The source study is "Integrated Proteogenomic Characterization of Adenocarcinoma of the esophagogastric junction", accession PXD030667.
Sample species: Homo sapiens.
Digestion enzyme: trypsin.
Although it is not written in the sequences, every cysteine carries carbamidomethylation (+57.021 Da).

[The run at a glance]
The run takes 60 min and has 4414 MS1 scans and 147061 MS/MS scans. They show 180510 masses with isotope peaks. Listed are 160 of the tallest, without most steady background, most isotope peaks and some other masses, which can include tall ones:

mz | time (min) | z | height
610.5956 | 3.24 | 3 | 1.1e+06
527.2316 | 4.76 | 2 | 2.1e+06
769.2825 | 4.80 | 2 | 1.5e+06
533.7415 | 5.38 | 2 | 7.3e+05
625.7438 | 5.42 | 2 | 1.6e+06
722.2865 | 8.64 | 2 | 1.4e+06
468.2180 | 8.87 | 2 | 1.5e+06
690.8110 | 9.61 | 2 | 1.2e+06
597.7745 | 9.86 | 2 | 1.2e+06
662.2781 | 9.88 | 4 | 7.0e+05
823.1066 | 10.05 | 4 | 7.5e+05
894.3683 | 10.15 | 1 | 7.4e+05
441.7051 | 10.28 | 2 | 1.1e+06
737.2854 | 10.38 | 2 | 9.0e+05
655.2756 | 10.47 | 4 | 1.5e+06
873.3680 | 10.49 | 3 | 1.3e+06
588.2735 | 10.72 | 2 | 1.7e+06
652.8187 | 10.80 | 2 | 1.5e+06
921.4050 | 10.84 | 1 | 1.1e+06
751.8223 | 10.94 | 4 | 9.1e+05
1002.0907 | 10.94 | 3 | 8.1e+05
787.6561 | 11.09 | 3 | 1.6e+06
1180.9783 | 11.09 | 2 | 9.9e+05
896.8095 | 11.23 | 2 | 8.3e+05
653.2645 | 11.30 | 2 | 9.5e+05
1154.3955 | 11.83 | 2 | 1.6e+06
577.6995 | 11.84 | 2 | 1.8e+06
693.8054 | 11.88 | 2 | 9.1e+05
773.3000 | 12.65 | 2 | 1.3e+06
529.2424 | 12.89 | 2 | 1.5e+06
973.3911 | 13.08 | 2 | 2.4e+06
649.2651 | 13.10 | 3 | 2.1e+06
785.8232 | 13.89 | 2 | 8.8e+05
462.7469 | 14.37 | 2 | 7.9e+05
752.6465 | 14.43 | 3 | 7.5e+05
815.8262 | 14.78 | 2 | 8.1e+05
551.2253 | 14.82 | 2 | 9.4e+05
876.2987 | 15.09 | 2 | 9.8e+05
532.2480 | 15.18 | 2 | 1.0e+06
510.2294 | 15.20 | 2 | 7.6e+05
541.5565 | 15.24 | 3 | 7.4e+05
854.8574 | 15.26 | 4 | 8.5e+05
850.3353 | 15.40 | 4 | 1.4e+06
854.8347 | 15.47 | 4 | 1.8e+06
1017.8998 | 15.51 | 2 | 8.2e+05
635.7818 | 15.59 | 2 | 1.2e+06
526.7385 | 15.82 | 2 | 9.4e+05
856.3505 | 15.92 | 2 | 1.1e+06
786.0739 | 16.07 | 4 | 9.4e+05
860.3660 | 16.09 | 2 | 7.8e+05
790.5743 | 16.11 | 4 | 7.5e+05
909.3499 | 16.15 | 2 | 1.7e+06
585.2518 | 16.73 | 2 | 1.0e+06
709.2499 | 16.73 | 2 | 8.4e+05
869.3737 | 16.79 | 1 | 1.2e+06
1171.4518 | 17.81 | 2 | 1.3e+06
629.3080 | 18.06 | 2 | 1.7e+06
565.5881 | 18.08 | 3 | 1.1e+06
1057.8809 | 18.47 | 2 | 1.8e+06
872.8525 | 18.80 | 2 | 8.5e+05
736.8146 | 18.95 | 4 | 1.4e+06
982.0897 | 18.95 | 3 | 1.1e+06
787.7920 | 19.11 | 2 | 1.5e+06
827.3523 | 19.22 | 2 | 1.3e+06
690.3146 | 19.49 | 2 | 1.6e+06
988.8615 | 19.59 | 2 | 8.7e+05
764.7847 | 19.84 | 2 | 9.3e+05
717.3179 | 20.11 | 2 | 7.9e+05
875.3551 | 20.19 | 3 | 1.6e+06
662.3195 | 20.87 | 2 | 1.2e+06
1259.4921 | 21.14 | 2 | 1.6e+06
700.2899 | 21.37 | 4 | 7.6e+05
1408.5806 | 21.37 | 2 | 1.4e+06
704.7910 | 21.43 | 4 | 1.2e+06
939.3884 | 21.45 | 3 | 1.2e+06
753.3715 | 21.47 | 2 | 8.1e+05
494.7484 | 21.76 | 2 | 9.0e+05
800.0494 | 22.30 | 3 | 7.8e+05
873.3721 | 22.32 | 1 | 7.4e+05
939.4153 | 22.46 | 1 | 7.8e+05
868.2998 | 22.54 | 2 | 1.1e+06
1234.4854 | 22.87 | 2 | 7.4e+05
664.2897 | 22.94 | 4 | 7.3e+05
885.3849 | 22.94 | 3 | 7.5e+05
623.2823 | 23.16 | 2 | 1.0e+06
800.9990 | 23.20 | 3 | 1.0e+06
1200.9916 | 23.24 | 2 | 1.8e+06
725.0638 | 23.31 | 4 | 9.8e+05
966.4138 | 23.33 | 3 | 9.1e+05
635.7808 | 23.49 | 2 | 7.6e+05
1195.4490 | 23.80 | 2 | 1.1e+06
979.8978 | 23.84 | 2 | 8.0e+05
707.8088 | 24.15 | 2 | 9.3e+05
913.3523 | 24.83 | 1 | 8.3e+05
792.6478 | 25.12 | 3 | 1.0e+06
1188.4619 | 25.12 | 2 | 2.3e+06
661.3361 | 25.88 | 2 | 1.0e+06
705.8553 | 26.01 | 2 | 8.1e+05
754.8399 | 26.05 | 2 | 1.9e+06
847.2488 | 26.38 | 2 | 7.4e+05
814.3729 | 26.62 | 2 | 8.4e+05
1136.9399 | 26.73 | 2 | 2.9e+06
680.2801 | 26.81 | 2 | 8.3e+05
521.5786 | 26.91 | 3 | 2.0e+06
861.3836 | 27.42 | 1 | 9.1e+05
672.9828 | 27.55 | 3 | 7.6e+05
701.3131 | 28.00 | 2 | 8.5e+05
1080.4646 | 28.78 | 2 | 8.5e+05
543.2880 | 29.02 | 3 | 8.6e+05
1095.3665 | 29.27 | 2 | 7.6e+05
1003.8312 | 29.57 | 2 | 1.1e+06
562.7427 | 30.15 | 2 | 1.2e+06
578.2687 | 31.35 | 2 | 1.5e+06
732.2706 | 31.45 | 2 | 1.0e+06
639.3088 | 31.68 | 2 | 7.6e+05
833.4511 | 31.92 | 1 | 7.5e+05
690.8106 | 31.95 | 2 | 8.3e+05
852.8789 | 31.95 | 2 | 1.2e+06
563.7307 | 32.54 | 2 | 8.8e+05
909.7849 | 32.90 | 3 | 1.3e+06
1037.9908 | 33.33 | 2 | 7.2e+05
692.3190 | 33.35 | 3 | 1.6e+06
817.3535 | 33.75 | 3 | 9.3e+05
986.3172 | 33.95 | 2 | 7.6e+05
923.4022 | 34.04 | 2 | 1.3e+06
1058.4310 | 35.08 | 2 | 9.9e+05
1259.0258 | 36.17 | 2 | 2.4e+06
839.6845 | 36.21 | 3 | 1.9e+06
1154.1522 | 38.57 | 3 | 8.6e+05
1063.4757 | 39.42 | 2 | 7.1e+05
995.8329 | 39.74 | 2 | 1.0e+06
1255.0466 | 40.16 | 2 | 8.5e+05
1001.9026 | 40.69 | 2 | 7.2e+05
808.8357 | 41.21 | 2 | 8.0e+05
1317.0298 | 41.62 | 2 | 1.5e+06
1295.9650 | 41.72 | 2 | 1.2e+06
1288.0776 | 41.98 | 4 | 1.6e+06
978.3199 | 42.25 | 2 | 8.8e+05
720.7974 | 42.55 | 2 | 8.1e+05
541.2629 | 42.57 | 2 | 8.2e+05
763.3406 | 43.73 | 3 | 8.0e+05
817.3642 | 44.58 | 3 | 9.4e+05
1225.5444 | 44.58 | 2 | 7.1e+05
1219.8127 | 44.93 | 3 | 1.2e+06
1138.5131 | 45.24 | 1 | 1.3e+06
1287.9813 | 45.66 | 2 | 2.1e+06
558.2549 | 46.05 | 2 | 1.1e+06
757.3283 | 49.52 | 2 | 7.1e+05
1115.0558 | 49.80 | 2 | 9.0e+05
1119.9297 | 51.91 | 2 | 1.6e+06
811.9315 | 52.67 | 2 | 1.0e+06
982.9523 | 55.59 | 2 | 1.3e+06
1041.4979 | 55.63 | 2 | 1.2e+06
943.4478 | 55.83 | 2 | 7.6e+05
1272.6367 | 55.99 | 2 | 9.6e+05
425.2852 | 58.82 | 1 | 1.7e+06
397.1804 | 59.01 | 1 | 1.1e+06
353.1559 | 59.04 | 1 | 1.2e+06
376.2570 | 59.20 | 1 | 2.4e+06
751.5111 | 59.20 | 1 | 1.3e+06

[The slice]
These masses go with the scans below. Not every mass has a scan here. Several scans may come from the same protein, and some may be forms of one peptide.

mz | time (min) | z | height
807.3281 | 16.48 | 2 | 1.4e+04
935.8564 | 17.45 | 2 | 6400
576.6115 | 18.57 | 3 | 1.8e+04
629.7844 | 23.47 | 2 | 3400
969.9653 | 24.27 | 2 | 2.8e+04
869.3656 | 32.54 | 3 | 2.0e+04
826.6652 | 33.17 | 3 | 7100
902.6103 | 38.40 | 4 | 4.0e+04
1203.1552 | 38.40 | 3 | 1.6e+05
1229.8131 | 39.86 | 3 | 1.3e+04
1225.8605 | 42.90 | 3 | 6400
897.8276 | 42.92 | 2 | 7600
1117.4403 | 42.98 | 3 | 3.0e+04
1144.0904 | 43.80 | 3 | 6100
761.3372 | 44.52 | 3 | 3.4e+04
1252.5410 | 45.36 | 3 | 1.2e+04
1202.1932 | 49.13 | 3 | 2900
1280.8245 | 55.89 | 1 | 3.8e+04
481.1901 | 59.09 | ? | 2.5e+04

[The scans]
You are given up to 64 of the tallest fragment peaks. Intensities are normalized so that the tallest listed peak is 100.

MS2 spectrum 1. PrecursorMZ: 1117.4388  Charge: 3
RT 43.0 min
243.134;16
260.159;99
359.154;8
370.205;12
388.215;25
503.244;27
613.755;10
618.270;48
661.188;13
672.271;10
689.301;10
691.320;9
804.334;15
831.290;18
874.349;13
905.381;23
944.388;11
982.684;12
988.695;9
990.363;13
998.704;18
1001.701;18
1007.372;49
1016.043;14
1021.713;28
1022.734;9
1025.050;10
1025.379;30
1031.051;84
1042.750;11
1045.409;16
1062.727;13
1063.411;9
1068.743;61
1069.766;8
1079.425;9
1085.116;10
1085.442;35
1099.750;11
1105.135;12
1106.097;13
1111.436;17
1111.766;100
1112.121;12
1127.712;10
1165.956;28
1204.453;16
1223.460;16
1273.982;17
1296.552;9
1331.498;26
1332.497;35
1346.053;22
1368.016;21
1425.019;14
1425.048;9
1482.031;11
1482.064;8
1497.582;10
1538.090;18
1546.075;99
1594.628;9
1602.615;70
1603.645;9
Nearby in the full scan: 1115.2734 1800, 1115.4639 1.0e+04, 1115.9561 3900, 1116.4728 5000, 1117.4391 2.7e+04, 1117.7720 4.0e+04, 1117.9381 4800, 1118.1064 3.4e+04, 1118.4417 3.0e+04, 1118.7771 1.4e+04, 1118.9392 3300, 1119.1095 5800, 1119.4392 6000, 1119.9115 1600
Fragment assignments: [(260.16, "y2+"), (388.22, "y4+"), (503.24, "y5+"), (618.27, "y6+"), (689.30, "y7+"), (804.33, "y8+"), (905.38, "y9+"), (661.19, "b6+"), (831.29, "b8+"), (944.39, "b9+"), (1165.96, "b20++"), (1223.46, "b21++"), (1273.98, "b22++"), (1331.50, "b23++"), (1482.03, "b26++"), (1546.08, "b28++"), (1602.62, "b29++"), (243.13, "y2-NH3+"), (370.21, "y4-H2O+"), (1296.55, "y24-H3PO4++"), (1111.44, "precursor-H2O+++"), (1111.77, "precursor-NH3+++")]
Best hit: DDGDEEGLLTHS(+79.97)EEELEHSQDTDADDGALQ
P(correct): 50%
Not ruled out: DDGDEEGLLT(+79.97)HSEEELEHSQDTDADDGALQ, probability 20%; DDGDEEGLLTHSEEELEHS(+79.97)QDTDADDGALQ, probability 20%
These differ only in where the modification sits.
Protein: RNA-binding protein Raly (RALY, Q9UKM9)

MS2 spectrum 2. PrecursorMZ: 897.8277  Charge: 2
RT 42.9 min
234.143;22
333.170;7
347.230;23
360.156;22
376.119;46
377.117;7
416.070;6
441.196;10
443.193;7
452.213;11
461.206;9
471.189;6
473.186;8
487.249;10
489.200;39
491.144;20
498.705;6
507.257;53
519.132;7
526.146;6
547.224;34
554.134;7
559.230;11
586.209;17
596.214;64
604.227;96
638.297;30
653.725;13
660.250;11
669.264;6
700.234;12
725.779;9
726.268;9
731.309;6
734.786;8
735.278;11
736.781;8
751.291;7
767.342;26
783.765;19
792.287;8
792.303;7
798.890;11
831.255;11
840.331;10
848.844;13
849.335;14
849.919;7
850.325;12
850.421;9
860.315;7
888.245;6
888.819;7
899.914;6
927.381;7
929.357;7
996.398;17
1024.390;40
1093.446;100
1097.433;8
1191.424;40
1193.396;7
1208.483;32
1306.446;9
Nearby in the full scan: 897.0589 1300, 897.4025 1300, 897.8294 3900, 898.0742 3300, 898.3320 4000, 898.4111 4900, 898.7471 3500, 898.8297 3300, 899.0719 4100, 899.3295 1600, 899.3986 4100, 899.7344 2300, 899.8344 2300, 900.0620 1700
Fragment assignments: [(234.14, "y2+"), (347.23, "y3+"), (507.26, "y4+"), (638.30, "y5+"), (767.34, "y6+"), (927.38, "y7+"), (1191.42, "y9+"), (596.21, "y9++"), (1306.45, "y10+"), (653.73, "y10++"), (783.77, "y12++"), (360.16, "b3+"), (489.20, "b4+"), (604.23, "b5+"), (996.40, "y8-H3PO4+"), (498.71, "y8-H3PO4++"), (1093.45, "y9-H3PO4+"), (547.22, "y9-H3PO4++"), (1208.48, "y10-H3PO4+"), (669.26, "y11-H3PO4++"), (734.79, "y12-H3PO4++"), (792.30, "y13-H3PO4++"), (471.19, "b4-H2O+"), (586.21, "b5-H2O+"), (461.21, "a4+"), (848.84, "precursor-H3PO4++"), (888.82, "precursor-H2O++"), (376.12, "internal DME"), (491.14, "internal DMED")]
Best hit: LDMEDPS(+79.97)CEMCLSK
P(correct): 99%
Not ruled out: none close
Protein: Activin receptor type-1B (ACVR1B, P36896)

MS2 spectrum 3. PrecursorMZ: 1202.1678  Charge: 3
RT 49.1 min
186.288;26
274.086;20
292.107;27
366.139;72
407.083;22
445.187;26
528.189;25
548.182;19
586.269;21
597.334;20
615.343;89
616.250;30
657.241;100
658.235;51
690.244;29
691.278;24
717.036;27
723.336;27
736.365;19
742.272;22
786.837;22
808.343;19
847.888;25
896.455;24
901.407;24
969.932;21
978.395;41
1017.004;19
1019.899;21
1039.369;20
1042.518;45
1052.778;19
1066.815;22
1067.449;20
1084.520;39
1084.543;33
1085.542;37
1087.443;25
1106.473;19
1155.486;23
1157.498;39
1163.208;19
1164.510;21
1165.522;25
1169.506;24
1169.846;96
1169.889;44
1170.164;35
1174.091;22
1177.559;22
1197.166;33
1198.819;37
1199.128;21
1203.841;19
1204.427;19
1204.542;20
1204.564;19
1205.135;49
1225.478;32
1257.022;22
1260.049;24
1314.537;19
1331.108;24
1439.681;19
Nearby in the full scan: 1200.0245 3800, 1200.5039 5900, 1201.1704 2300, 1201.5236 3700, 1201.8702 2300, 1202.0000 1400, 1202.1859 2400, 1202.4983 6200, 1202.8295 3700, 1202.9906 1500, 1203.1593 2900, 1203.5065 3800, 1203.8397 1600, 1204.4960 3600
Fragment assignments: [(615.34, "y6+"), (616.25, "b5+"), (901.41, "b8+"), (1087.44, "b10+"), (597.33, "y6-H2O+"), (1019.90, "y19-NH3++"), (1169.51, "precursor-H3PO4+++"), (1169.85, "precursor-H3PO4+++ isotope")]
Best hit: TEEQQGLDEGFDSLTDQS(+79.97)TGETDPDDVSGVQPK
P(correct): 20%
Not ruled out: TEEQQGLDEGFDSLTDQSTGET(+79.97)DPDDVSGVQPK, probability 15%; TEEQQGLDEGFDSLTDQST(+79.97)GETDPDDVSGVQPK, probability 10%; TEEQQGLDEGFDS(+79.97)LTDQSTGETDPDDVSGVQPK, probability 5%; none of these, probability 50%
These differ only in where the modification sits.
Protein: Zinc finger protein 654 (ZNF654, Q8IZM8), if the peptide is right

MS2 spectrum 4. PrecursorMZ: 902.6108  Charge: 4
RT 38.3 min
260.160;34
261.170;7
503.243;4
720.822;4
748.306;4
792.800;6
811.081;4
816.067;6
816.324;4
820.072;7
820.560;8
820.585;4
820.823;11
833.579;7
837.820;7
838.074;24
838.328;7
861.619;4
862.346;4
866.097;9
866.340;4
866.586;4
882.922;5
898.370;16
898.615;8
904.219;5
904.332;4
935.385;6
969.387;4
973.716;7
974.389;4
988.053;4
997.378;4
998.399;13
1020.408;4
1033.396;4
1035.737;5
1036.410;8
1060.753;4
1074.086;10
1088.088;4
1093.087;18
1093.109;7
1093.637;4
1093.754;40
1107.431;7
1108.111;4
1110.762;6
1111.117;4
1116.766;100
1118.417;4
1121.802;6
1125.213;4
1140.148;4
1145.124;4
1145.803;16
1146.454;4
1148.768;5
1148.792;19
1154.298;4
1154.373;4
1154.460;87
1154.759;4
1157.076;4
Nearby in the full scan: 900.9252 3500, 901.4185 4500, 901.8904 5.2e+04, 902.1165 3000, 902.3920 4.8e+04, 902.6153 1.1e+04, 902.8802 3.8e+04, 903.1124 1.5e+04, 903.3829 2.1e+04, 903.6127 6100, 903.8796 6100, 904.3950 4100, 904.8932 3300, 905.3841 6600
Fragment assignments: [(260.16, "y2+"), (503.24, "y5+"), (1020.41, "y10+"), (838.33, "y30++++"), (997.38, "b17++"), (973.72, "b25+++"), (1035.74, "b27+++"), (1074.09, "b28+++"), (1093.09, "b29+++"), (1116.77, "b30+++"), (1154.46, "b31+++")]
Best hit: TRDDGDEEGLLTHS(+79.97)EEELEHSQDTDADDGALQ
P(correct): 45%
Not ruled out: TRDDGDEEGLLTHSEEELEHS(+79.97)QDTDADDGALQ, probability 15%; TRDDGDEEGLLT(+79.97)HSEEELEHSQDTDADDGALQ, probability 15%; T(+79.97)RDDGDEEGLLTHSEEELEHSQDTDADDGALQ, probability 10%; none of these, probability 15%
These differ only in where the modification sits.
Protein: RNA-binding protein Raly (RALY, Q9UKM9)

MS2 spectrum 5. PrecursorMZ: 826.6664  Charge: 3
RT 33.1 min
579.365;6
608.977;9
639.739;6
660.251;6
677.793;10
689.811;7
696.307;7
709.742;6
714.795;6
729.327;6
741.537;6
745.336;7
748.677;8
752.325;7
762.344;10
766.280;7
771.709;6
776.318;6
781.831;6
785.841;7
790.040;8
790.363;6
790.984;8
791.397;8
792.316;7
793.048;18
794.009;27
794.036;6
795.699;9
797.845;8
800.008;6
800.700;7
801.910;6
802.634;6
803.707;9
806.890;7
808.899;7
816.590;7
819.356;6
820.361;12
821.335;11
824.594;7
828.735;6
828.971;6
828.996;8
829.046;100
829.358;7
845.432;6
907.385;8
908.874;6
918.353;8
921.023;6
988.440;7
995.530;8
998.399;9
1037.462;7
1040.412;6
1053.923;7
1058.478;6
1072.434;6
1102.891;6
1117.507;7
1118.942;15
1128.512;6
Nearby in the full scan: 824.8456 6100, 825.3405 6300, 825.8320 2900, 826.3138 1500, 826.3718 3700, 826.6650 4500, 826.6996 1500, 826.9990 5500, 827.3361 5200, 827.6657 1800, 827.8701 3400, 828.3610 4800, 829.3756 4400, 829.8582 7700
Fragment assignments: [(752.33, "y12++"), (660.25, "b6+"), (918.35, "b8+"), (1053.92, "b18++"), (819.36, "b15-H3PO4++"), (794.01, "precursor-H3PO4+++")]
Best hit: TRDDGDEEGLLTHS(+79.97)EEELEHS
P(correct): 35%
Not ruled out: TRDDGDEEGLLT(+79.97)HSEEELEHS, probability 30%; none of these, probability 35%
These differ only in where the modification sits.
Protein: RNA-binding protein Raly (RALY, Q9UKM9), if the peptide is right

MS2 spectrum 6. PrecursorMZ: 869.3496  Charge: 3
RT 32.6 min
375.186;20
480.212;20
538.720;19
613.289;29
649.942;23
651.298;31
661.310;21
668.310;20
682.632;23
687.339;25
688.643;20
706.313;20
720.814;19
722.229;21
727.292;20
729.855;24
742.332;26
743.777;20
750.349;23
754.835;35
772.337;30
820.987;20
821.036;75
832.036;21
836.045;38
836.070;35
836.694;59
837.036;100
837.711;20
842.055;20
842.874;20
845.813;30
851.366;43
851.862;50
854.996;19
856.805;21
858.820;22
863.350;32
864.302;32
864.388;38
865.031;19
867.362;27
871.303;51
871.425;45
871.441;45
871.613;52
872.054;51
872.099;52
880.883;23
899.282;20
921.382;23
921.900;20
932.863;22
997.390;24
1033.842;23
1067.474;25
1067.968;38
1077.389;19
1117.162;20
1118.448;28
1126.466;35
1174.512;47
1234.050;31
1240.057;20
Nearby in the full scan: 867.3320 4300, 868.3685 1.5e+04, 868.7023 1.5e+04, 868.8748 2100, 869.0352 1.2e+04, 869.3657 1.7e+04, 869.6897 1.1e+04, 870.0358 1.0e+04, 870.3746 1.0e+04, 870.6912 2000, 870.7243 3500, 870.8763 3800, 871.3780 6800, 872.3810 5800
Fragment assignments: [(613.29, "y5+"), (742.33, "y6+"), (932.86, "b16++"), (997.39, "b17++"), (1118.45, "b19++"), (754.84, "b14-H3PO4++"), (836.69, "precursor-H3PO4+++"), (863.35, "precursor-H2O+++"), (837.04, "precursor-H3PO4+++ isotope")]
Best hit: TRDDGDEEGLLT(+79.97)HSEEELEHSQ
P(correct): 25%
Not ruled out: TRDDGDEEGLLTHS(+79.97)EEELEHSQ, probability 20%; T(+79.97)RDDGDEEGLLTHSEEELEHSQ, probability 5%; none of these, probability 50%
These differ only in where the modification sits.
Protein: RNA-binding protein Raly (RALY, Q9UKM9), if the peptide is right

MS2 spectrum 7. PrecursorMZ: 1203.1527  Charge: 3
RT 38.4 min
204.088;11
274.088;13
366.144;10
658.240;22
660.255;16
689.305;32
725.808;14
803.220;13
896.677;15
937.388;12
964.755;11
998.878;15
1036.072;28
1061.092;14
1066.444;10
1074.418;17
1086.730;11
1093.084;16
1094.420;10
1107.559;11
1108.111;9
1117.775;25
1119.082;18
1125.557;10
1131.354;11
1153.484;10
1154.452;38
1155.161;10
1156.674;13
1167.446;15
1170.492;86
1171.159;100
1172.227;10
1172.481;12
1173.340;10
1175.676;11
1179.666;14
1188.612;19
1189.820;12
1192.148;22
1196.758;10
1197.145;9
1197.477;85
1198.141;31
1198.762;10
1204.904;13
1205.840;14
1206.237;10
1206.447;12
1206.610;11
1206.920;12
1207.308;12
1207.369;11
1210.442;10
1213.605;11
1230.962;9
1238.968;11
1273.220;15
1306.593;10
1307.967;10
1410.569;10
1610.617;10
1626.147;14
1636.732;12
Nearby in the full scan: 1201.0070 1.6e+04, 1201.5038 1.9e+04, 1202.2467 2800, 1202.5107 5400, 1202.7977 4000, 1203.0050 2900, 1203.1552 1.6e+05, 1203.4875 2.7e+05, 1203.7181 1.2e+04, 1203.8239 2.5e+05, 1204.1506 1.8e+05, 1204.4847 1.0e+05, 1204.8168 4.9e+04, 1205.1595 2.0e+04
Fragment assignments: [(689.31, "y7+"), (660.26, "b6+"), (1610.62, "b28++"), (1170.49, "precursor-H3PO4+++"), (1197.15, "precursor-H2O+++"), (1197.48, "precursor-NH3+++")]
Best hit: TRDDGDEEGLLTHSEEELEHS(+79.97)QDTDADDGALQ
P(correct): 20%
Not ruled out: TRDDGDEEGLLTHS(+79.97)EEELEHSQDTDADDGALQ, probability 15%; TRDDGDEEGLLT(+79.97)HSEEELEHSQDTDADDGALQ, probability 10%; TRDDGDEEGLLTHSEEELEHSQDT(+79.97)DADDGALQ, probability 10%; none of these, probability 45%
These differ only in where the modification sits.
Protein: RNA-binding protein Raly (RALY, Q9UKM9), if the peptide is right

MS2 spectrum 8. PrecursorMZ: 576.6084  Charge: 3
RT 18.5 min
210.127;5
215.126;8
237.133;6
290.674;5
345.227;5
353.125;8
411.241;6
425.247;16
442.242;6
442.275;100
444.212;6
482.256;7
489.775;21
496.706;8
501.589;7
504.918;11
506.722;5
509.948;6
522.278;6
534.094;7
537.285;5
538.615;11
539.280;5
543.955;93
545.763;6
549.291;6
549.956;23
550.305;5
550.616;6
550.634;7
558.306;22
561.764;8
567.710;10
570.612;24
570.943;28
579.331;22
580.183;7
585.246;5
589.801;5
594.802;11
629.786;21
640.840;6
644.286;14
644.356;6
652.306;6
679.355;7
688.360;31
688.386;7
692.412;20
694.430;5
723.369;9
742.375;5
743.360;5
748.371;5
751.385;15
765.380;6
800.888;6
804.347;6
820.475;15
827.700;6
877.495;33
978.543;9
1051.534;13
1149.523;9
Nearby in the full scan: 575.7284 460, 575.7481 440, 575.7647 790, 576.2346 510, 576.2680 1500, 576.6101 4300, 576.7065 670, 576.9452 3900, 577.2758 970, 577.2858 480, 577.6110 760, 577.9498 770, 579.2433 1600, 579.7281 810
Fragment assignments: [(345.23, "y3+"), (442.28, "y4+"), (579.33, "y5+"), (692.41, "y6+"), (820.48, "y7+"), (877.50, "y8+"), (978.54, "y9+"), (489.78, "y9++"), (558.31, "y10++"), (688.36, "y12++"), (353.13, "b3+"), (1149.52, "b10+"), (425.25, "y4-NH3+"), (549.29, "y10-H2O++"), (679.36, "y12-H2O++"), (751.39, "y14-H3PO4++"), (652.31, "b6-H3PO4+"), (1051.53, "b10-H3PO4+"), (594.80, "b11-H3PO4++"), (543.96, "precursor-H3PO4+++"), (570.61, "precursor-H2O+++"), (570.94, "precursor-NH3+++")]
Best hit: KGS(+79.97)PYHTGQLHPAVR
P(correct): 99%
Not ruled out: none close
Protein: Receptor-type tyrosine-protein phosphatase U (PTPRU, Q92729)

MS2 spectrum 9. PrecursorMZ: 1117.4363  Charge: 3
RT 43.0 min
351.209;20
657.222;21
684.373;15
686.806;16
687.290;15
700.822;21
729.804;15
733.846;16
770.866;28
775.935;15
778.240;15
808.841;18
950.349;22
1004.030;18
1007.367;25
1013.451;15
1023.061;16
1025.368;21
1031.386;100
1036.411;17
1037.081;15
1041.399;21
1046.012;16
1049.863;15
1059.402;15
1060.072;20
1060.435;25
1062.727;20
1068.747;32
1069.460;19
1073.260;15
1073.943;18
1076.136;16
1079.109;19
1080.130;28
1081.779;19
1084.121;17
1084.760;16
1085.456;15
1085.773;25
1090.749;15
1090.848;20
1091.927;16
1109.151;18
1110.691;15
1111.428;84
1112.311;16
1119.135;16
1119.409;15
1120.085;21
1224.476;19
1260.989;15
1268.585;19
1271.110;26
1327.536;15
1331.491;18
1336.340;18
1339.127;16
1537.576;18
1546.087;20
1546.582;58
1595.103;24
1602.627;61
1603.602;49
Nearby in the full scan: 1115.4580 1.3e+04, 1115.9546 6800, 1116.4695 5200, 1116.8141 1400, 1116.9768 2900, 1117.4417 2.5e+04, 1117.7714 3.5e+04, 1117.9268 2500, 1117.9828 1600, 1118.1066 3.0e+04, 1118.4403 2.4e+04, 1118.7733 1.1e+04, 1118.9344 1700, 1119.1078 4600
Fragment assignments: [(1331.49, "b23++"), (1546.09, "b28++"), (1602.63, "b29++"), (1537.58, "b28-NH3++"), (1084.76, "precursor-H3PO4+++"), (1111.43, "precursor-H2O+++"), (1546.58, "b28++ isotope")]
Best hit: DDGDEEGLLTHS(+79.97)EEELEHSQDTDADDGALQ
P(correct): 20%
Not ruled out: DDGDEEGLLTHSEEELEHS(+79.97)QDTDADDGALQ, probability 20%; DDGDEEGLLT(+79.97)HSEEELEHSQDTDADDGALQ, probability 10%; DDGDEEGLLTHSEEELEHSQDT(+79.97)DADDGALQ, probability 10%; none of these, probability 40%
These differ only in where the modification sits.
Protein: RNA-binding protein Raly (RALY, Q9UKM9), if the peptide is right

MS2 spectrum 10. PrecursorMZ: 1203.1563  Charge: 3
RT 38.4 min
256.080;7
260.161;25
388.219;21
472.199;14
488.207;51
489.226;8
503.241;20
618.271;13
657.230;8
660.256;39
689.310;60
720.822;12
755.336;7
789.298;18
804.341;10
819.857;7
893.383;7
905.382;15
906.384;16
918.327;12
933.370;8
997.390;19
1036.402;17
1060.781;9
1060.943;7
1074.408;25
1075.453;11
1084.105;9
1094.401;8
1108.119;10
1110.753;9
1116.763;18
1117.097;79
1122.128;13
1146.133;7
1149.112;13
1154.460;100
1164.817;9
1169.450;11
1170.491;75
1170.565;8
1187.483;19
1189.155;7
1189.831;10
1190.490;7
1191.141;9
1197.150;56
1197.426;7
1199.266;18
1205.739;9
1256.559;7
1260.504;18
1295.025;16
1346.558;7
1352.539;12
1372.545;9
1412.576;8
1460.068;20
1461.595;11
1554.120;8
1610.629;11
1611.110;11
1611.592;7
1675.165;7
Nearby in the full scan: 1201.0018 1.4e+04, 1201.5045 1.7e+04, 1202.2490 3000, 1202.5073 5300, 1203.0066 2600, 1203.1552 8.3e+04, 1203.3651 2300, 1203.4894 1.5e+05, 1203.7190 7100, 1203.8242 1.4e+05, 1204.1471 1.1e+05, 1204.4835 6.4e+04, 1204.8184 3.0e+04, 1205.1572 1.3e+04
Fragment assignments: [(260.16, "y2+"), (388.22, "y4+"), (503.24, "y5+"), (618.27, "y6+"), (689.31, "y7+"), (804.34, "y8+"), (905.38, "y9+"), (1372.55, "y13+"), (1260.50, "y22++"), (488.21, "b4+"), (660.26, "b6+"), (789.30, "b7+"), (918.33, "b8+"), (997.39, "b17++"), (1460.07, "b25++"), (1610.63, "b28++"), (1170.49, "precursor-H3PO4+++"), (1197.15, "precursor-H2O+++"), (906.38, "y9+ isotope")]
Best hit: TRDDGDEEGLLTHS(+79.97)EEELEHSQDTDADDGALQ
P(correct): 45%
Not ruled out: TRDDGDEEGLLT(+79.97)HSEEELEHSQDTDADDGALQ, probability 40%; none of these, probability 15%
These differ only in where the modification sits.
Protein: RNA-binding protein Raly (RALY, Q9UKM9)

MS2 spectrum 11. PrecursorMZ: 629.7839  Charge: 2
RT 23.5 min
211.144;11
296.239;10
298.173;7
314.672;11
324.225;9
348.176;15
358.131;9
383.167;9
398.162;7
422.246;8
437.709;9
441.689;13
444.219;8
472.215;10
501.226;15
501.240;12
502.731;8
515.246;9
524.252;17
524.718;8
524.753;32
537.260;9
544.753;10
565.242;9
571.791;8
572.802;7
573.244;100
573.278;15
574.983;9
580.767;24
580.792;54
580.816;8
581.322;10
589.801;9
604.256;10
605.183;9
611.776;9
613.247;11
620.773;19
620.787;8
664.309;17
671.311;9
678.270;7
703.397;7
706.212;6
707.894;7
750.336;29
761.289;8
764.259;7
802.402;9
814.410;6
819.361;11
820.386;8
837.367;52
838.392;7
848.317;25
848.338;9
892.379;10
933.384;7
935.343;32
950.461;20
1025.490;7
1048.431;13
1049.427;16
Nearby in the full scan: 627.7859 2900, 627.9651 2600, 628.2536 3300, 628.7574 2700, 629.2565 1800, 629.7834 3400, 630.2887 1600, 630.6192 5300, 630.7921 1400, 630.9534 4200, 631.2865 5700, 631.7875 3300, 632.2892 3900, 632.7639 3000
Fragment assignments: [(537.26, "y5+"), (761.29, "y7+"), (848.32, "y8+"), (935.34, "y9+"), (1048.43, "y10+"), (524.72, "y10++"), (573.24, "y11++"), (211.14, "b2+"), (324.23, "b3+"), (750.34, "y8-H3PO4+"), (837.37, "y9-H3PO4+"), (950.46, "y10-H3PO4+"), (524.25, "y11-H3PO4++"), (892.38, "b9-H2O+"), (296.24, "a3+"), (580.79, "precursor-H3PO4++"), (620.79, "precursor-H2O++"), (298.17, "internal PIS"), (1049.43, "y10+ isotope")]
Best hit: LPISSGS(+79.97)TSSSR
P(correct): 70%
Not ruled out: LPISS(+79.97)GSTSSSR, probability 5%; LPISSGSTSS(+79.97)SR, probability 5%; LPISSGSTS(+79.97)SSR, probability 5%
These differ only in where the modification sits.
Protein: Adhesion G-protein coupled receptor G1 (ADGRG1, Q9Y653)

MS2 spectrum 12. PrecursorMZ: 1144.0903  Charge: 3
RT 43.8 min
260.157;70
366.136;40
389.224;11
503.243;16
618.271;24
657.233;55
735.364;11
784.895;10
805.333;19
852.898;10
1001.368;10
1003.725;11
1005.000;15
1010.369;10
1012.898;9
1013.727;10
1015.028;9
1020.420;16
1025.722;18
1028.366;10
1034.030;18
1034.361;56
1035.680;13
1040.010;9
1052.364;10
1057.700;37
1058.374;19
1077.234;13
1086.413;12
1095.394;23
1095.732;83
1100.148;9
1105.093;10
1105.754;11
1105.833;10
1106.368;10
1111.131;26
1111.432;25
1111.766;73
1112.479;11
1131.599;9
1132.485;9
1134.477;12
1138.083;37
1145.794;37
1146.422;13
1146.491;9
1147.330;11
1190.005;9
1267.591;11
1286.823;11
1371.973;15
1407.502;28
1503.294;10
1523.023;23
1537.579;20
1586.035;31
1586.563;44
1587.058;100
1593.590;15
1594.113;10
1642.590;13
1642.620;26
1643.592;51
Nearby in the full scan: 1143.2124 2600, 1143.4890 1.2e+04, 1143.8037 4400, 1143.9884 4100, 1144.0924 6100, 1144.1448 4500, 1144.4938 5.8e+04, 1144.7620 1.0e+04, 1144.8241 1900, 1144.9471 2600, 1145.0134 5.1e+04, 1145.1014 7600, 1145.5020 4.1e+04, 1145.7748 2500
Fragment assignments: [(260.16, "y2+"), (503.24, "y5+"), (618.27, "y6+"), (1020.42, "y10+"), (1586.04, "b28++"), (1642.59, "b29++"), (1593.59, "b29-H3PO4++"), (1111.43, "precursor-H3PO4+++"), (1138.08, "precursor-H2O+++"), (1111.77, "precursor-H3PO4+++ isotope")]
Best hit: DDGDEEGLLTHS(+79.97)EEELEHS(+79.97)QDTDADDGALQ
P(correct): 20%
Not ruled out: DDGDEEGLLT(+79.97)HS(+79.97)EEELEHSQDTDADDGALQ, probability 15%; DDGDEEGLLT(+79.97)HSEEELEHS(+79.97)QDTDADDGALQ, probability 10%; DDGDEEGLLTHS(+79.97)EEELEHSQDT(+79.97)DADDGALQ, probability 5%; none of these, probability 50%
These differ only in where the modification sits.
Protein: RNA-binding protein Raly (RALY, Q9UKM9), if the peptide is right

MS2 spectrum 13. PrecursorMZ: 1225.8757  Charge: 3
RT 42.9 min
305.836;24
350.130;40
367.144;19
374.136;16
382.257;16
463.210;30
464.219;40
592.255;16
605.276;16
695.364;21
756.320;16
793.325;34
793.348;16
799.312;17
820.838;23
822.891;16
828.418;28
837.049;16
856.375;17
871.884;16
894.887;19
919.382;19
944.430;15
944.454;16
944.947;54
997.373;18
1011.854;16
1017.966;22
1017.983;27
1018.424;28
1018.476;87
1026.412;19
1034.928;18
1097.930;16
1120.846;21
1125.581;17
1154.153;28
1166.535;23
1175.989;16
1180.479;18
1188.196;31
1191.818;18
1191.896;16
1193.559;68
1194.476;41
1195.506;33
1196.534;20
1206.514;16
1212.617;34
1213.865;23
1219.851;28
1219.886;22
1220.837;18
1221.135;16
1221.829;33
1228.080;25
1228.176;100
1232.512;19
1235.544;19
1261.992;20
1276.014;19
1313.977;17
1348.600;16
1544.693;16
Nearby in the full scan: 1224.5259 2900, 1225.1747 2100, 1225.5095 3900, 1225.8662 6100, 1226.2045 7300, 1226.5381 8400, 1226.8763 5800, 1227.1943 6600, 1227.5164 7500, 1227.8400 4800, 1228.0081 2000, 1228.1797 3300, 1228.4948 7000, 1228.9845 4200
Fragment assignments: [(828.42, "y7+"), (1125.58, "y10+"), (1212.62, "y11+"), (944.45, "y17++"), (350.13, "b3+"), (463.21, "b4+"), (592.26, "b5+"), (793.33, "b7+"), (894.89, "b17++"), (1232.51, "b23++"), (1276.01, "b24++"), (1034.93, "b20-H3PO4++"), (1219.89, "precursor-H2O+++")]
Best hit: DSFIENSSSNCTSGSSKPNS(+79.97)PSISPSILSNTEHK
P(correct): 55%
Not ruled out: DSFIENSSSNCTSGSSKPNSPS(+79.97)ISPSILSNTEHK, probability 5%; DSFIENSSSNCTSGSS(+79.97)KPNSPSISPSILSNTEHK, probability 5%; none of these, probability 35%
These differ only in where the modification sits.
Protein: Ataxin-2 (ATXN2, Q99700), if the peptide is right

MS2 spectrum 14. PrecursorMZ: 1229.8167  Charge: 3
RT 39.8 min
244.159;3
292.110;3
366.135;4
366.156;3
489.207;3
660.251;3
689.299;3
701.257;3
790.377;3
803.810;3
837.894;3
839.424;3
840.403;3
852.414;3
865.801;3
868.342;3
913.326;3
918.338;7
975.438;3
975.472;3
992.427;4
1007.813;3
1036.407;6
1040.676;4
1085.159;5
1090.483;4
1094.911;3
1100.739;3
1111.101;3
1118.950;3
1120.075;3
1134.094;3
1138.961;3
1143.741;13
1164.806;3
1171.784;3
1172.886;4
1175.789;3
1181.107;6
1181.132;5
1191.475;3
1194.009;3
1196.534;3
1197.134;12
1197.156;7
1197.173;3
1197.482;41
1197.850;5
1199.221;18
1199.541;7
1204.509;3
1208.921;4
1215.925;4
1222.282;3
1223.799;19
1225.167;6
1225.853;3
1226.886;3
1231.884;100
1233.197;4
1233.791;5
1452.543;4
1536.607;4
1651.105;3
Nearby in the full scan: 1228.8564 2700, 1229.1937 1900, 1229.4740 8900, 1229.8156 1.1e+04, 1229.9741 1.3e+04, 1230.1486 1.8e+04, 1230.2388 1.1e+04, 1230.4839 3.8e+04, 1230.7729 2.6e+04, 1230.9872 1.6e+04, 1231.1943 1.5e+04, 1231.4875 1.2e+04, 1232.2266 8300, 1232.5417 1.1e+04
Fragment assignments: [(689.30, "y7+"), (1452.54, "y13+"), (660.25, "b6+"), (918.34, "b8+"), (803.81, "b14++"), (868.34, "b15++"), (1197.16, "precursor-H3PO4+++"), (1223.80, "precursor-H2O+++")]
Best hit: TRDDGDEEGLLTHS(+79.97)EEELEHS(+79.97)QDTDADDGALQ
P(correct): 20%
Not ruled out: TRDDGDEEGLLT(+79.97)HSEEELEHS(+79.97)QDTDADDGALQ, probability 15%; TRDDGDEEGLLTHS(+79.97)EEELEHSQDT(+79.97)DADDGALQ, probability 10%; TRDDGDEEGLLT(+79.97)HSEEELEHSQDT(+79.97)DADDGALQ, probability 5%; none of these, probability 50%
These differ only in where the modification sits.
Protein: RNA-binding protein Raly (RALY, Q9UKM9), if the peptide is right

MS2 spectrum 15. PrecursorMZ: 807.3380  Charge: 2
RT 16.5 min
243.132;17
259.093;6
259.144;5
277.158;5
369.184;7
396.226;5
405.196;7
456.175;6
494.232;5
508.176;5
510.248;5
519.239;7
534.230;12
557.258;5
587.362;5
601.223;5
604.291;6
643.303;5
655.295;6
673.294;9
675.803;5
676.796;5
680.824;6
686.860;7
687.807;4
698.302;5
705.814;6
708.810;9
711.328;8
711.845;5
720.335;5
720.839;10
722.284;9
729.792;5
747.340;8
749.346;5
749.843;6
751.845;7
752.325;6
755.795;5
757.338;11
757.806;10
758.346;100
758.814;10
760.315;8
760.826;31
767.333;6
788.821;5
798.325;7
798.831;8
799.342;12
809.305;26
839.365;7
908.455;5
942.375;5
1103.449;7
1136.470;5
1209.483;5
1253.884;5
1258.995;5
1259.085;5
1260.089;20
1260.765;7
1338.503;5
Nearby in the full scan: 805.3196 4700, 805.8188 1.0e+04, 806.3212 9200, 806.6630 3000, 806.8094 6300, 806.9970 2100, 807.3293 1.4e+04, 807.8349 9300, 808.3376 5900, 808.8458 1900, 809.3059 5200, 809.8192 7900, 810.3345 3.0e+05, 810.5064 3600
Fragment assignments: [(405.20, "y3+"), (534.23, "y4+"), (601.22, "y9++"), (722.28, "y11++"), (757.81, "y12++"), (757.34, "b7+"), (1209.48, "b10+"), (1338.50, "b11+"), (1103.45, "y9-H3PO4+"), (673.29, "y11-H3PO4++"), (708.81, "y12-H3PO4++"), (510.25, "b5-NH3+"), (758.35, "precursor-H3PO4++"), (798.33, "precursor-H2O++"), (798.83, "precursor-NH3++")]
Best hit: VALENDDRS(+79.97)EEEK
P(correct): 99%
Not ruled out: none close
Protein: Ataxin-2 (ATXN2, Q99700)

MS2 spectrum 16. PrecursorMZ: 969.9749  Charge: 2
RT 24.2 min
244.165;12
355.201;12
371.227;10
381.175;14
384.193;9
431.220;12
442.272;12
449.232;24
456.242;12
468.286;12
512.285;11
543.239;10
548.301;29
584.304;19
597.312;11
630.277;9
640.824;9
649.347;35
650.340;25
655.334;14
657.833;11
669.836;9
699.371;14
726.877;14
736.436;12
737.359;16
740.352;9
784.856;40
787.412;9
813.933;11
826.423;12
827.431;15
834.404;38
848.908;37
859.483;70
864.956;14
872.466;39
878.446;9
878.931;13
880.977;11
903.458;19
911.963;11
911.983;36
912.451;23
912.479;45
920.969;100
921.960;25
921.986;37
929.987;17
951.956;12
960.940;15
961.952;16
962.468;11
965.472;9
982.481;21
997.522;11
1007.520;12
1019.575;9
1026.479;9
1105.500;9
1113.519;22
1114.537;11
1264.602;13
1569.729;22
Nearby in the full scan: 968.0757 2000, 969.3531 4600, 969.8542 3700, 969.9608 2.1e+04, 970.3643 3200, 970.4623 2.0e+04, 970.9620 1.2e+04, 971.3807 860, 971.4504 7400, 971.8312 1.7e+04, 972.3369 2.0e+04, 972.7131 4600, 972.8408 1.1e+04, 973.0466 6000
Fragment assignments: [(449.23, "y4+"), (548.30, "y5+"), (649.35, "y6+"), (859.48, "y8+"), (1026.48, "y9+"), (1113.52, "y10+"), (784.86, "y14++"), (848.91, "y15++"), (371.23, "b3+"), (597.31, "b5+"), (826.42, "b7+"), (431.22, "y4-H2O+"), (982.48, "b9-H3PO4+"), (920.97, "precursor-H3PO4++"), (456.24, "internal KPET"), (543.24, "internal PETQS")]
Best hit: LEKPETQSS(+79.97)PITVQSSK
P(correct): 95%
Not ruled out: none close
Protein: Integrator complex subunit 12 (INTS12, Q96CB8)

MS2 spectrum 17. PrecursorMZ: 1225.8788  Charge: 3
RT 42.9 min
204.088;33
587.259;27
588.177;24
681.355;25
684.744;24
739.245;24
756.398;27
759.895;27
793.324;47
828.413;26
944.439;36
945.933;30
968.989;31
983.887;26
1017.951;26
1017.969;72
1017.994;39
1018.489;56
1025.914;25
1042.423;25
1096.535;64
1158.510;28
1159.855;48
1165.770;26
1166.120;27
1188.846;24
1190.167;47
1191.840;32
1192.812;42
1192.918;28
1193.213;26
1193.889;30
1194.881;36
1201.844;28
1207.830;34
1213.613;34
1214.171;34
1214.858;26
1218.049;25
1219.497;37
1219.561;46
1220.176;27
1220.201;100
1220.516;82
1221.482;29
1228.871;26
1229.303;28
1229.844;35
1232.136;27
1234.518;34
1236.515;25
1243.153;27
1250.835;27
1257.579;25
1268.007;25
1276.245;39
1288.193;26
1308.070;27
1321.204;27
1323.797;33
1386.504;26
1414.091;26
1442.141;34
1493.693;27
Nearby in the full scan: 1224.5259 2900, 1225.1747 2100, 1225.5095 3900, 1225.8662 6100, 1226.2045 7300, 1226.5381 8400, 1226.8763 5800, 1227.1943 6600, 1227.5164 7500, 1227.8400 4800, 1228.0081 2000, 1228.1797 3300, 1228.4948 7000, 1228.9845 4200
Fragment assignments: [(828.41, "y7+"), (944.44, "y17++"), (1442.14, "y27++"), (793.32, "b7+"), (1493.69, "y29-H3PO4++"), (1193.21, "precursor-H3PO4+++"), (1220.20, "precursor-NH3+++")]
Best hit: DSFIENSSSNCTSGSSKPNSPSIS(+79.97)PSILSNTEHK
P(correct): 30%
Not ruled out: DSFIENSSSNCTSGSSKPNS(+79.97)PSISPSILSNTEHK, probability 10%; DSFIENSSSNCTSGSSKPNSPSISPS(+79.97)ILSNTEHK, probability 5%; S(+79.97)QDGDTAACSLIQARLPLLLSCCCGDDESVRK, probability 5%; none of these, probability 50%
Protein: Ataxin-2 (ATXN2, Q99700), if the peptide is right

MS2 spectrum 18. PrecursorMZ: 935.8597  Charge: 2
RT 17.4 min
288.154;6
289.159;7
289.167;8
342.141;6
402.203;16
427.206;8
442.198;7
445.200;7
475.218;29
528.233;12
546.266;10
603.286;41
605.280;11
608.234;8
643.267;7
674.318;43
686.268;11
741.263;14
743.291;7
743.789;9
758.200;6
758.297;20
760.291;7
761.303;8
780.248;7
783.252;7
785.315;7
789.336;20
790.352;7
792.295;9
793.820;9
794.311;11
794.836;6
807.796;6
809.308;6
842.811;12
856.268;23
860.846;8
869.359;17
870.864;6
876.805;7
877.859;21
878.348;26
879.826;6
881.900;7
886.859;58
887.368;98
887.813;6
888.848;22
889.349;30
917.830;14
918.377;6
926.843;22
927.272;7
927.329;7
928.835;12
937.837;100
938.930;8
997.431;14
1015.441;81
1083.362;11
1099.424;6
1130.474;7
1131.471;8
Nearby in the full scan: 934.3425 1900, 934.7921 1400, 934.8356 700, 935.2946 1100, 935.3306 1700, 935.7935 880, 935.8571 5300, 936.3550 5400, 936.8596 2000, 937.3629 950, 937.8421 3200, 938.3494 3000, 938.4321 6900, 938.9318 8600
Fragment assignments: [(289.16, "y2+"), (475.22, "y4+"), (546.27, "y5+"), (603.29, "y6+"), (674.32, "y7+"), (789.34, "y8+"), (918.38, "y9+"), (1015.44, "y10+"), (1130.47, "y11+"), (792.30, "y15++"), (842.81, "y16++"), (288.15, "b3+"), (402.20, "b4+"), (856.27, "b8+"), (997.43, "y10-H2O+"), (686.27, "y14-H3PO4++"), (743.29, "y15-H3PO4++"), (793.82, "y16-H3PO4++"), (442.20, "b5-NH3+"), (528.23, "b6-H3PO4+"), (643.27, "b7-H3PO4+"), (758.30, "b8-H3PO4+"), (1099.42, "b11-H3PO4+"), (886.86, "precursor-H3PO4++"), (926.84, "precursor-H2O++"), (927.33, "precursor-NH3++"), (743.79, "y15-H3PO4++ isotope"), (887.37, "precursor-H3PO4++ isotope"), (1131.47, "y11+ isotope")]
Best hit: VSTNGS(+79.97)DDPEDAGAGENR
P(correct): 99%
Not ruled out: none close
Protein: E3 ubiquitin-protein ligase Itchy homolog (ITCH, Q96J02)

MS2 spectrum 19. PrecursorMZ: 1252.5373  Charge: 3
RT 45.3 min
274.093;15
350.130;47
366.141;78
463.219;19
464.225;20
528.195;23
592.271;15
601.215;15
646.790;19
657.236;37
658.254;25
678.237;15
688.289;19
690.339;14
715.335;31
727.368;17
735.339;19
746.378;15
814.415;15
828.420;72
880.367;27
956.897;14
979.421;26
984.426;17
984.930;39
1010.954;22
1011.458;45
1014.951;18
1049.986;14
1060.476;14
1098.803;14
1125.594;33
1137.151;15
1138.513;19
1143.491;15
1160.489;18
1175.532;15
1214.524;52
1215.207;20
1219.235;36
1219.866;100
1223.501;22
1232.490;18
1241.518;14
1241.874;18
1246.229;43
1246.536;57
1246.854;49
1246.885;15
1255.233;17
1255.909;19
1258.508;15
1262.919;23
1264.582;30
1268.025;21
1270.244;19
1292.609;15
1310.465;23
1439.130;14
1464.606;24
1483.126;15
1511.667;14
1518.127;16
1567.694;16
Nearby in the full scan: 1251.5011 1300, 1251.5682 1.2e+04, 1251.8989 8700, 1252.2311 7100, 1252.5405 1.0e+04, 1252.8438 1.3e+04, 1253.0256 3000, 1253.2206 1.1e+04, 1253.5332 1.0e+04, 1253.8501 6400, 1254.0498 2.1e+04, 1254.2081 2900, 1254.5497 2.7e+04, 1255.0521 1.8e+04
Fragment assignments: [(715.34, "y6+"), (828.42, "y7+"), (1125.59, "y10+"), (1292.61, "y11+"), (646.79, "y11++"), (984.43, "y17++"), (350.13, "b3+"), (463.22, "b4+"), (592.27, "b5+"), (880.37, "b8+"), (1232.49, "b23++"), (1464.61, "b27++"), (688.29, "b6-H2O+"), (1223.50, "b23-H2O++"), (1219.87, "precursor-H3PO4+++"), (1246.54, "precursor-H2O+++"), (1246.85, "precursor-NH3+++")]
Best hit: DSFIENSSSNCTSGSSKPNS(+79.97)PSIS(+79.97)PSILSNTEHK
P(correct): 45%
Not ruled out: DSFIENSSSNCTSGSSKPNSPS(+79.97)IS(+79.97)PSILSNTEHK, probability 20%; DSFIENSSSNCTSGSSKPNS(+79.97)PS(+79.97)ISPSILSNTEHK, probability 10%; none of these, probability 25%
These differ only in where the modification sits.
Protein: Ataxin-2 (ATXN2, Q99700), if the peptide is right

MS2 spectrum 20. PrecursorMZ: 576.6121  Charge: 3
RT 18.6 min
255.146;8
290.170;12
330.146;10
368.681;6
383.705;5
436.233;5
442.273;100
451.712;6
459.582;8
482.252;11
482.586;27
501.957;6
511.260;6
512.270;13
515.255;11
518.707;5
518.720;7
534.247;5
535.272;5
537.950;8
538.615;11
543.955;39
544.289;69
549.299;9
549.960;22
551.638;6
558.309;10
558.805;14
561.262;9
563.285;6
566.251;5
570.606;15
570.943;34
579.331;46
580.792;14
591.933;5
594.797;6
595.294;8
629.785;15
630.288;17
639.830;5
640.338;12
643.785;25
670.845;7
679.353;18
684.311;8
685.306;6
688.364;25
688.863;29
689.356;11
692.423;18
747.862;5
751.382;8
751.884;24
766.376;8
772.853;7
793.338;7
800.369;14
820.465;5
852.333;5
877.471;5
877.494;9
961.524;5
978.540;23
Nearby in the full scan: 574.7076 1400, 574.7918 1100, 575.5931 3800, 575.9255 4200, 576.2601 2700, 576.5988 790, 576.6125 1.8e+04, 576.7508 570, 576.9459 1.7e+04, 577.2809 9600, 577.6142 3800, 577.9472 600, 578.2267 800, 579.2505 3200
The same precursor as scan 8 and at about the same time. Shared peaks include scan 8's y4+, y5+, y6+, y7+, y8+, y9+, y10++ and y12++.
Fragment assignments: [(442.27, "y4+"), (579.33, "y5+"), (290.17, "y5++"), (692.42, "y6+"), (820.47, "y7+"), (877.49, "y8+"), (978.54, "y9+"), (558.31, "y10++"), (639.83, "y11++"), (688.36, "y12++"), (800.37, "y14++"), (518.72, "b9++"), (643.79, "b11++"), (961.52, "y9-NH3+"), (549.30, "y10-H2O++"), (679.35, "y12-H2O++"), (751.38, "y14-H3PO4++"), (255.15, "b3-H3PO4+"), (515.26, "b5-H3PO4+"), (566.25, "b10-H2O++"), (594.80, "b11-H3PO4++"), (543.96, "precursor-H3PO4+++"), (570.61, "precursor-H2O+++"), (570.94, "precursor-NH3+++"), (544.29, "precursor-H3PO4+++ isotope"), (595.29, "b11-H3PO4++ isotope"), (688.86, "y12++ isotope")]
Best hit: KGS(+79.97)PYHTGQLHPAVR
P(correct): 99%
Not ruled out: none close
Protein: Receptor-type tyrosine-protein phosphatase U (PTPRU, Q92729)

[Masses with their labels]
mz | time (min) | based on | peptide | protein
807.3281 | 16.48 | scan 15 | VALENDDRS(+79.97)EEEK | ATXN2
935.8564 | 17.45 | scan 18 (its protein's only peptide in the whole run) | VSTNGS(+79.97)DDPEDAGAGENR | ITCH (rests on one peptide)
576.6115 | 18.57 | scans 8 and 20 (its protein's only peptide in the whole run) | KGS(+79.97)PYHTGQLHPAVR | PTPRU (rests on one peptide)
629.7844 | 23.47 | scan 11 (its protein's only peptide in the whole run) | LPISSGS(+79.97)TSSSR (site uncertain) | ADGRG1 (rests on one peptide)
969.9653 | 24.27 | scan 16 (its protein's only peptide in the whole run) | LEKPETQSS(+79.97)PITVQSSK | INTS12 (rests on one peptide)
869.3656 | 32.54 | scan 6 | TRDDGDEEGLLT(+79.97)HSEEELEHSQ (only a guess) | RALY, if the peptide is right
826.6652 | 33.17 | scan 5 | TRDDGDEEGLLTHS(+79.97)EEELEHS (only a guess) | RALY, if the peptide is right
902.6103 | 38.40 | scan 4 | TRDDGDEEGLLTHS(+79.97)EEELEHSQDTDADDGALQ (site uncertain) | RALY
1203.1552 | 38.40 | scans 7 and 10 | TRDDGDEEGLLTHS(+79.97)EEELEHSQDTDADDGALQ (site uncertain) | RALY
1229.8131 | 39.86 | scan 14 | TRDDGDEEGLLTHS(+79.97)EEELEHS(+79.97)QDTDADDGALQ (only a guess) | RALY, if the peptide is right
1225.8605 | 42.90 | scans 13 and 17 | DSFIENSSSNCTSGSSKPNS(+79.97)PSISPSILSNTEHK (uncertain) | ATXN2, if the peptide is right
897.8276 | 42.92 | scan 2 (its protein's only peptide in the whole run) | LDMEDPS(+79.97)CEMCLSK | ACVR1B (rests on one peptide)
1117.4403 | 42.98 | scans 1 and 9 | DDGDEEGLLTHS(+79.97)EEELEHSQDTDADDGALQ (site uncertain) | RALY
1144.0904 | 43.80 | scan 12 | DDGDEEGLLTHS(+79.97)EEELEHS(+79.97)QDTDADDGALQ (only a guess) | RALY, if the peptide is right
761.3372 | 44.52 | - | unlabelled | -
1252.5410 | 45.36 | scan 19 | DSFIENSSSNCTSGSSKPNS(+79.97)PSIS(+79.97)PSILSNTEHK (only a guess) | ATXN2, if the peptide is right
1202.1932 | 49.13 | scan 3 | TEEQQGLDEGFDSLTDQS(+79.97)TGETDPDDVSGVQPK (only a guess) | ZNF654, if the peptide is right
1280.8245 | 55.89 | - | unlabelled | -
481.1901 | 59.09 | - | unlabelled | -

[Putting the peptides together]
- Scans 1, 4 and 10: 2 peptides of RNA-binding protein Raly (RALY, Q9UKM9). These scans cover residues 275-306 of its 306 residues. Scans 5, 6, 7, 9, 12 and 14 may belong here too.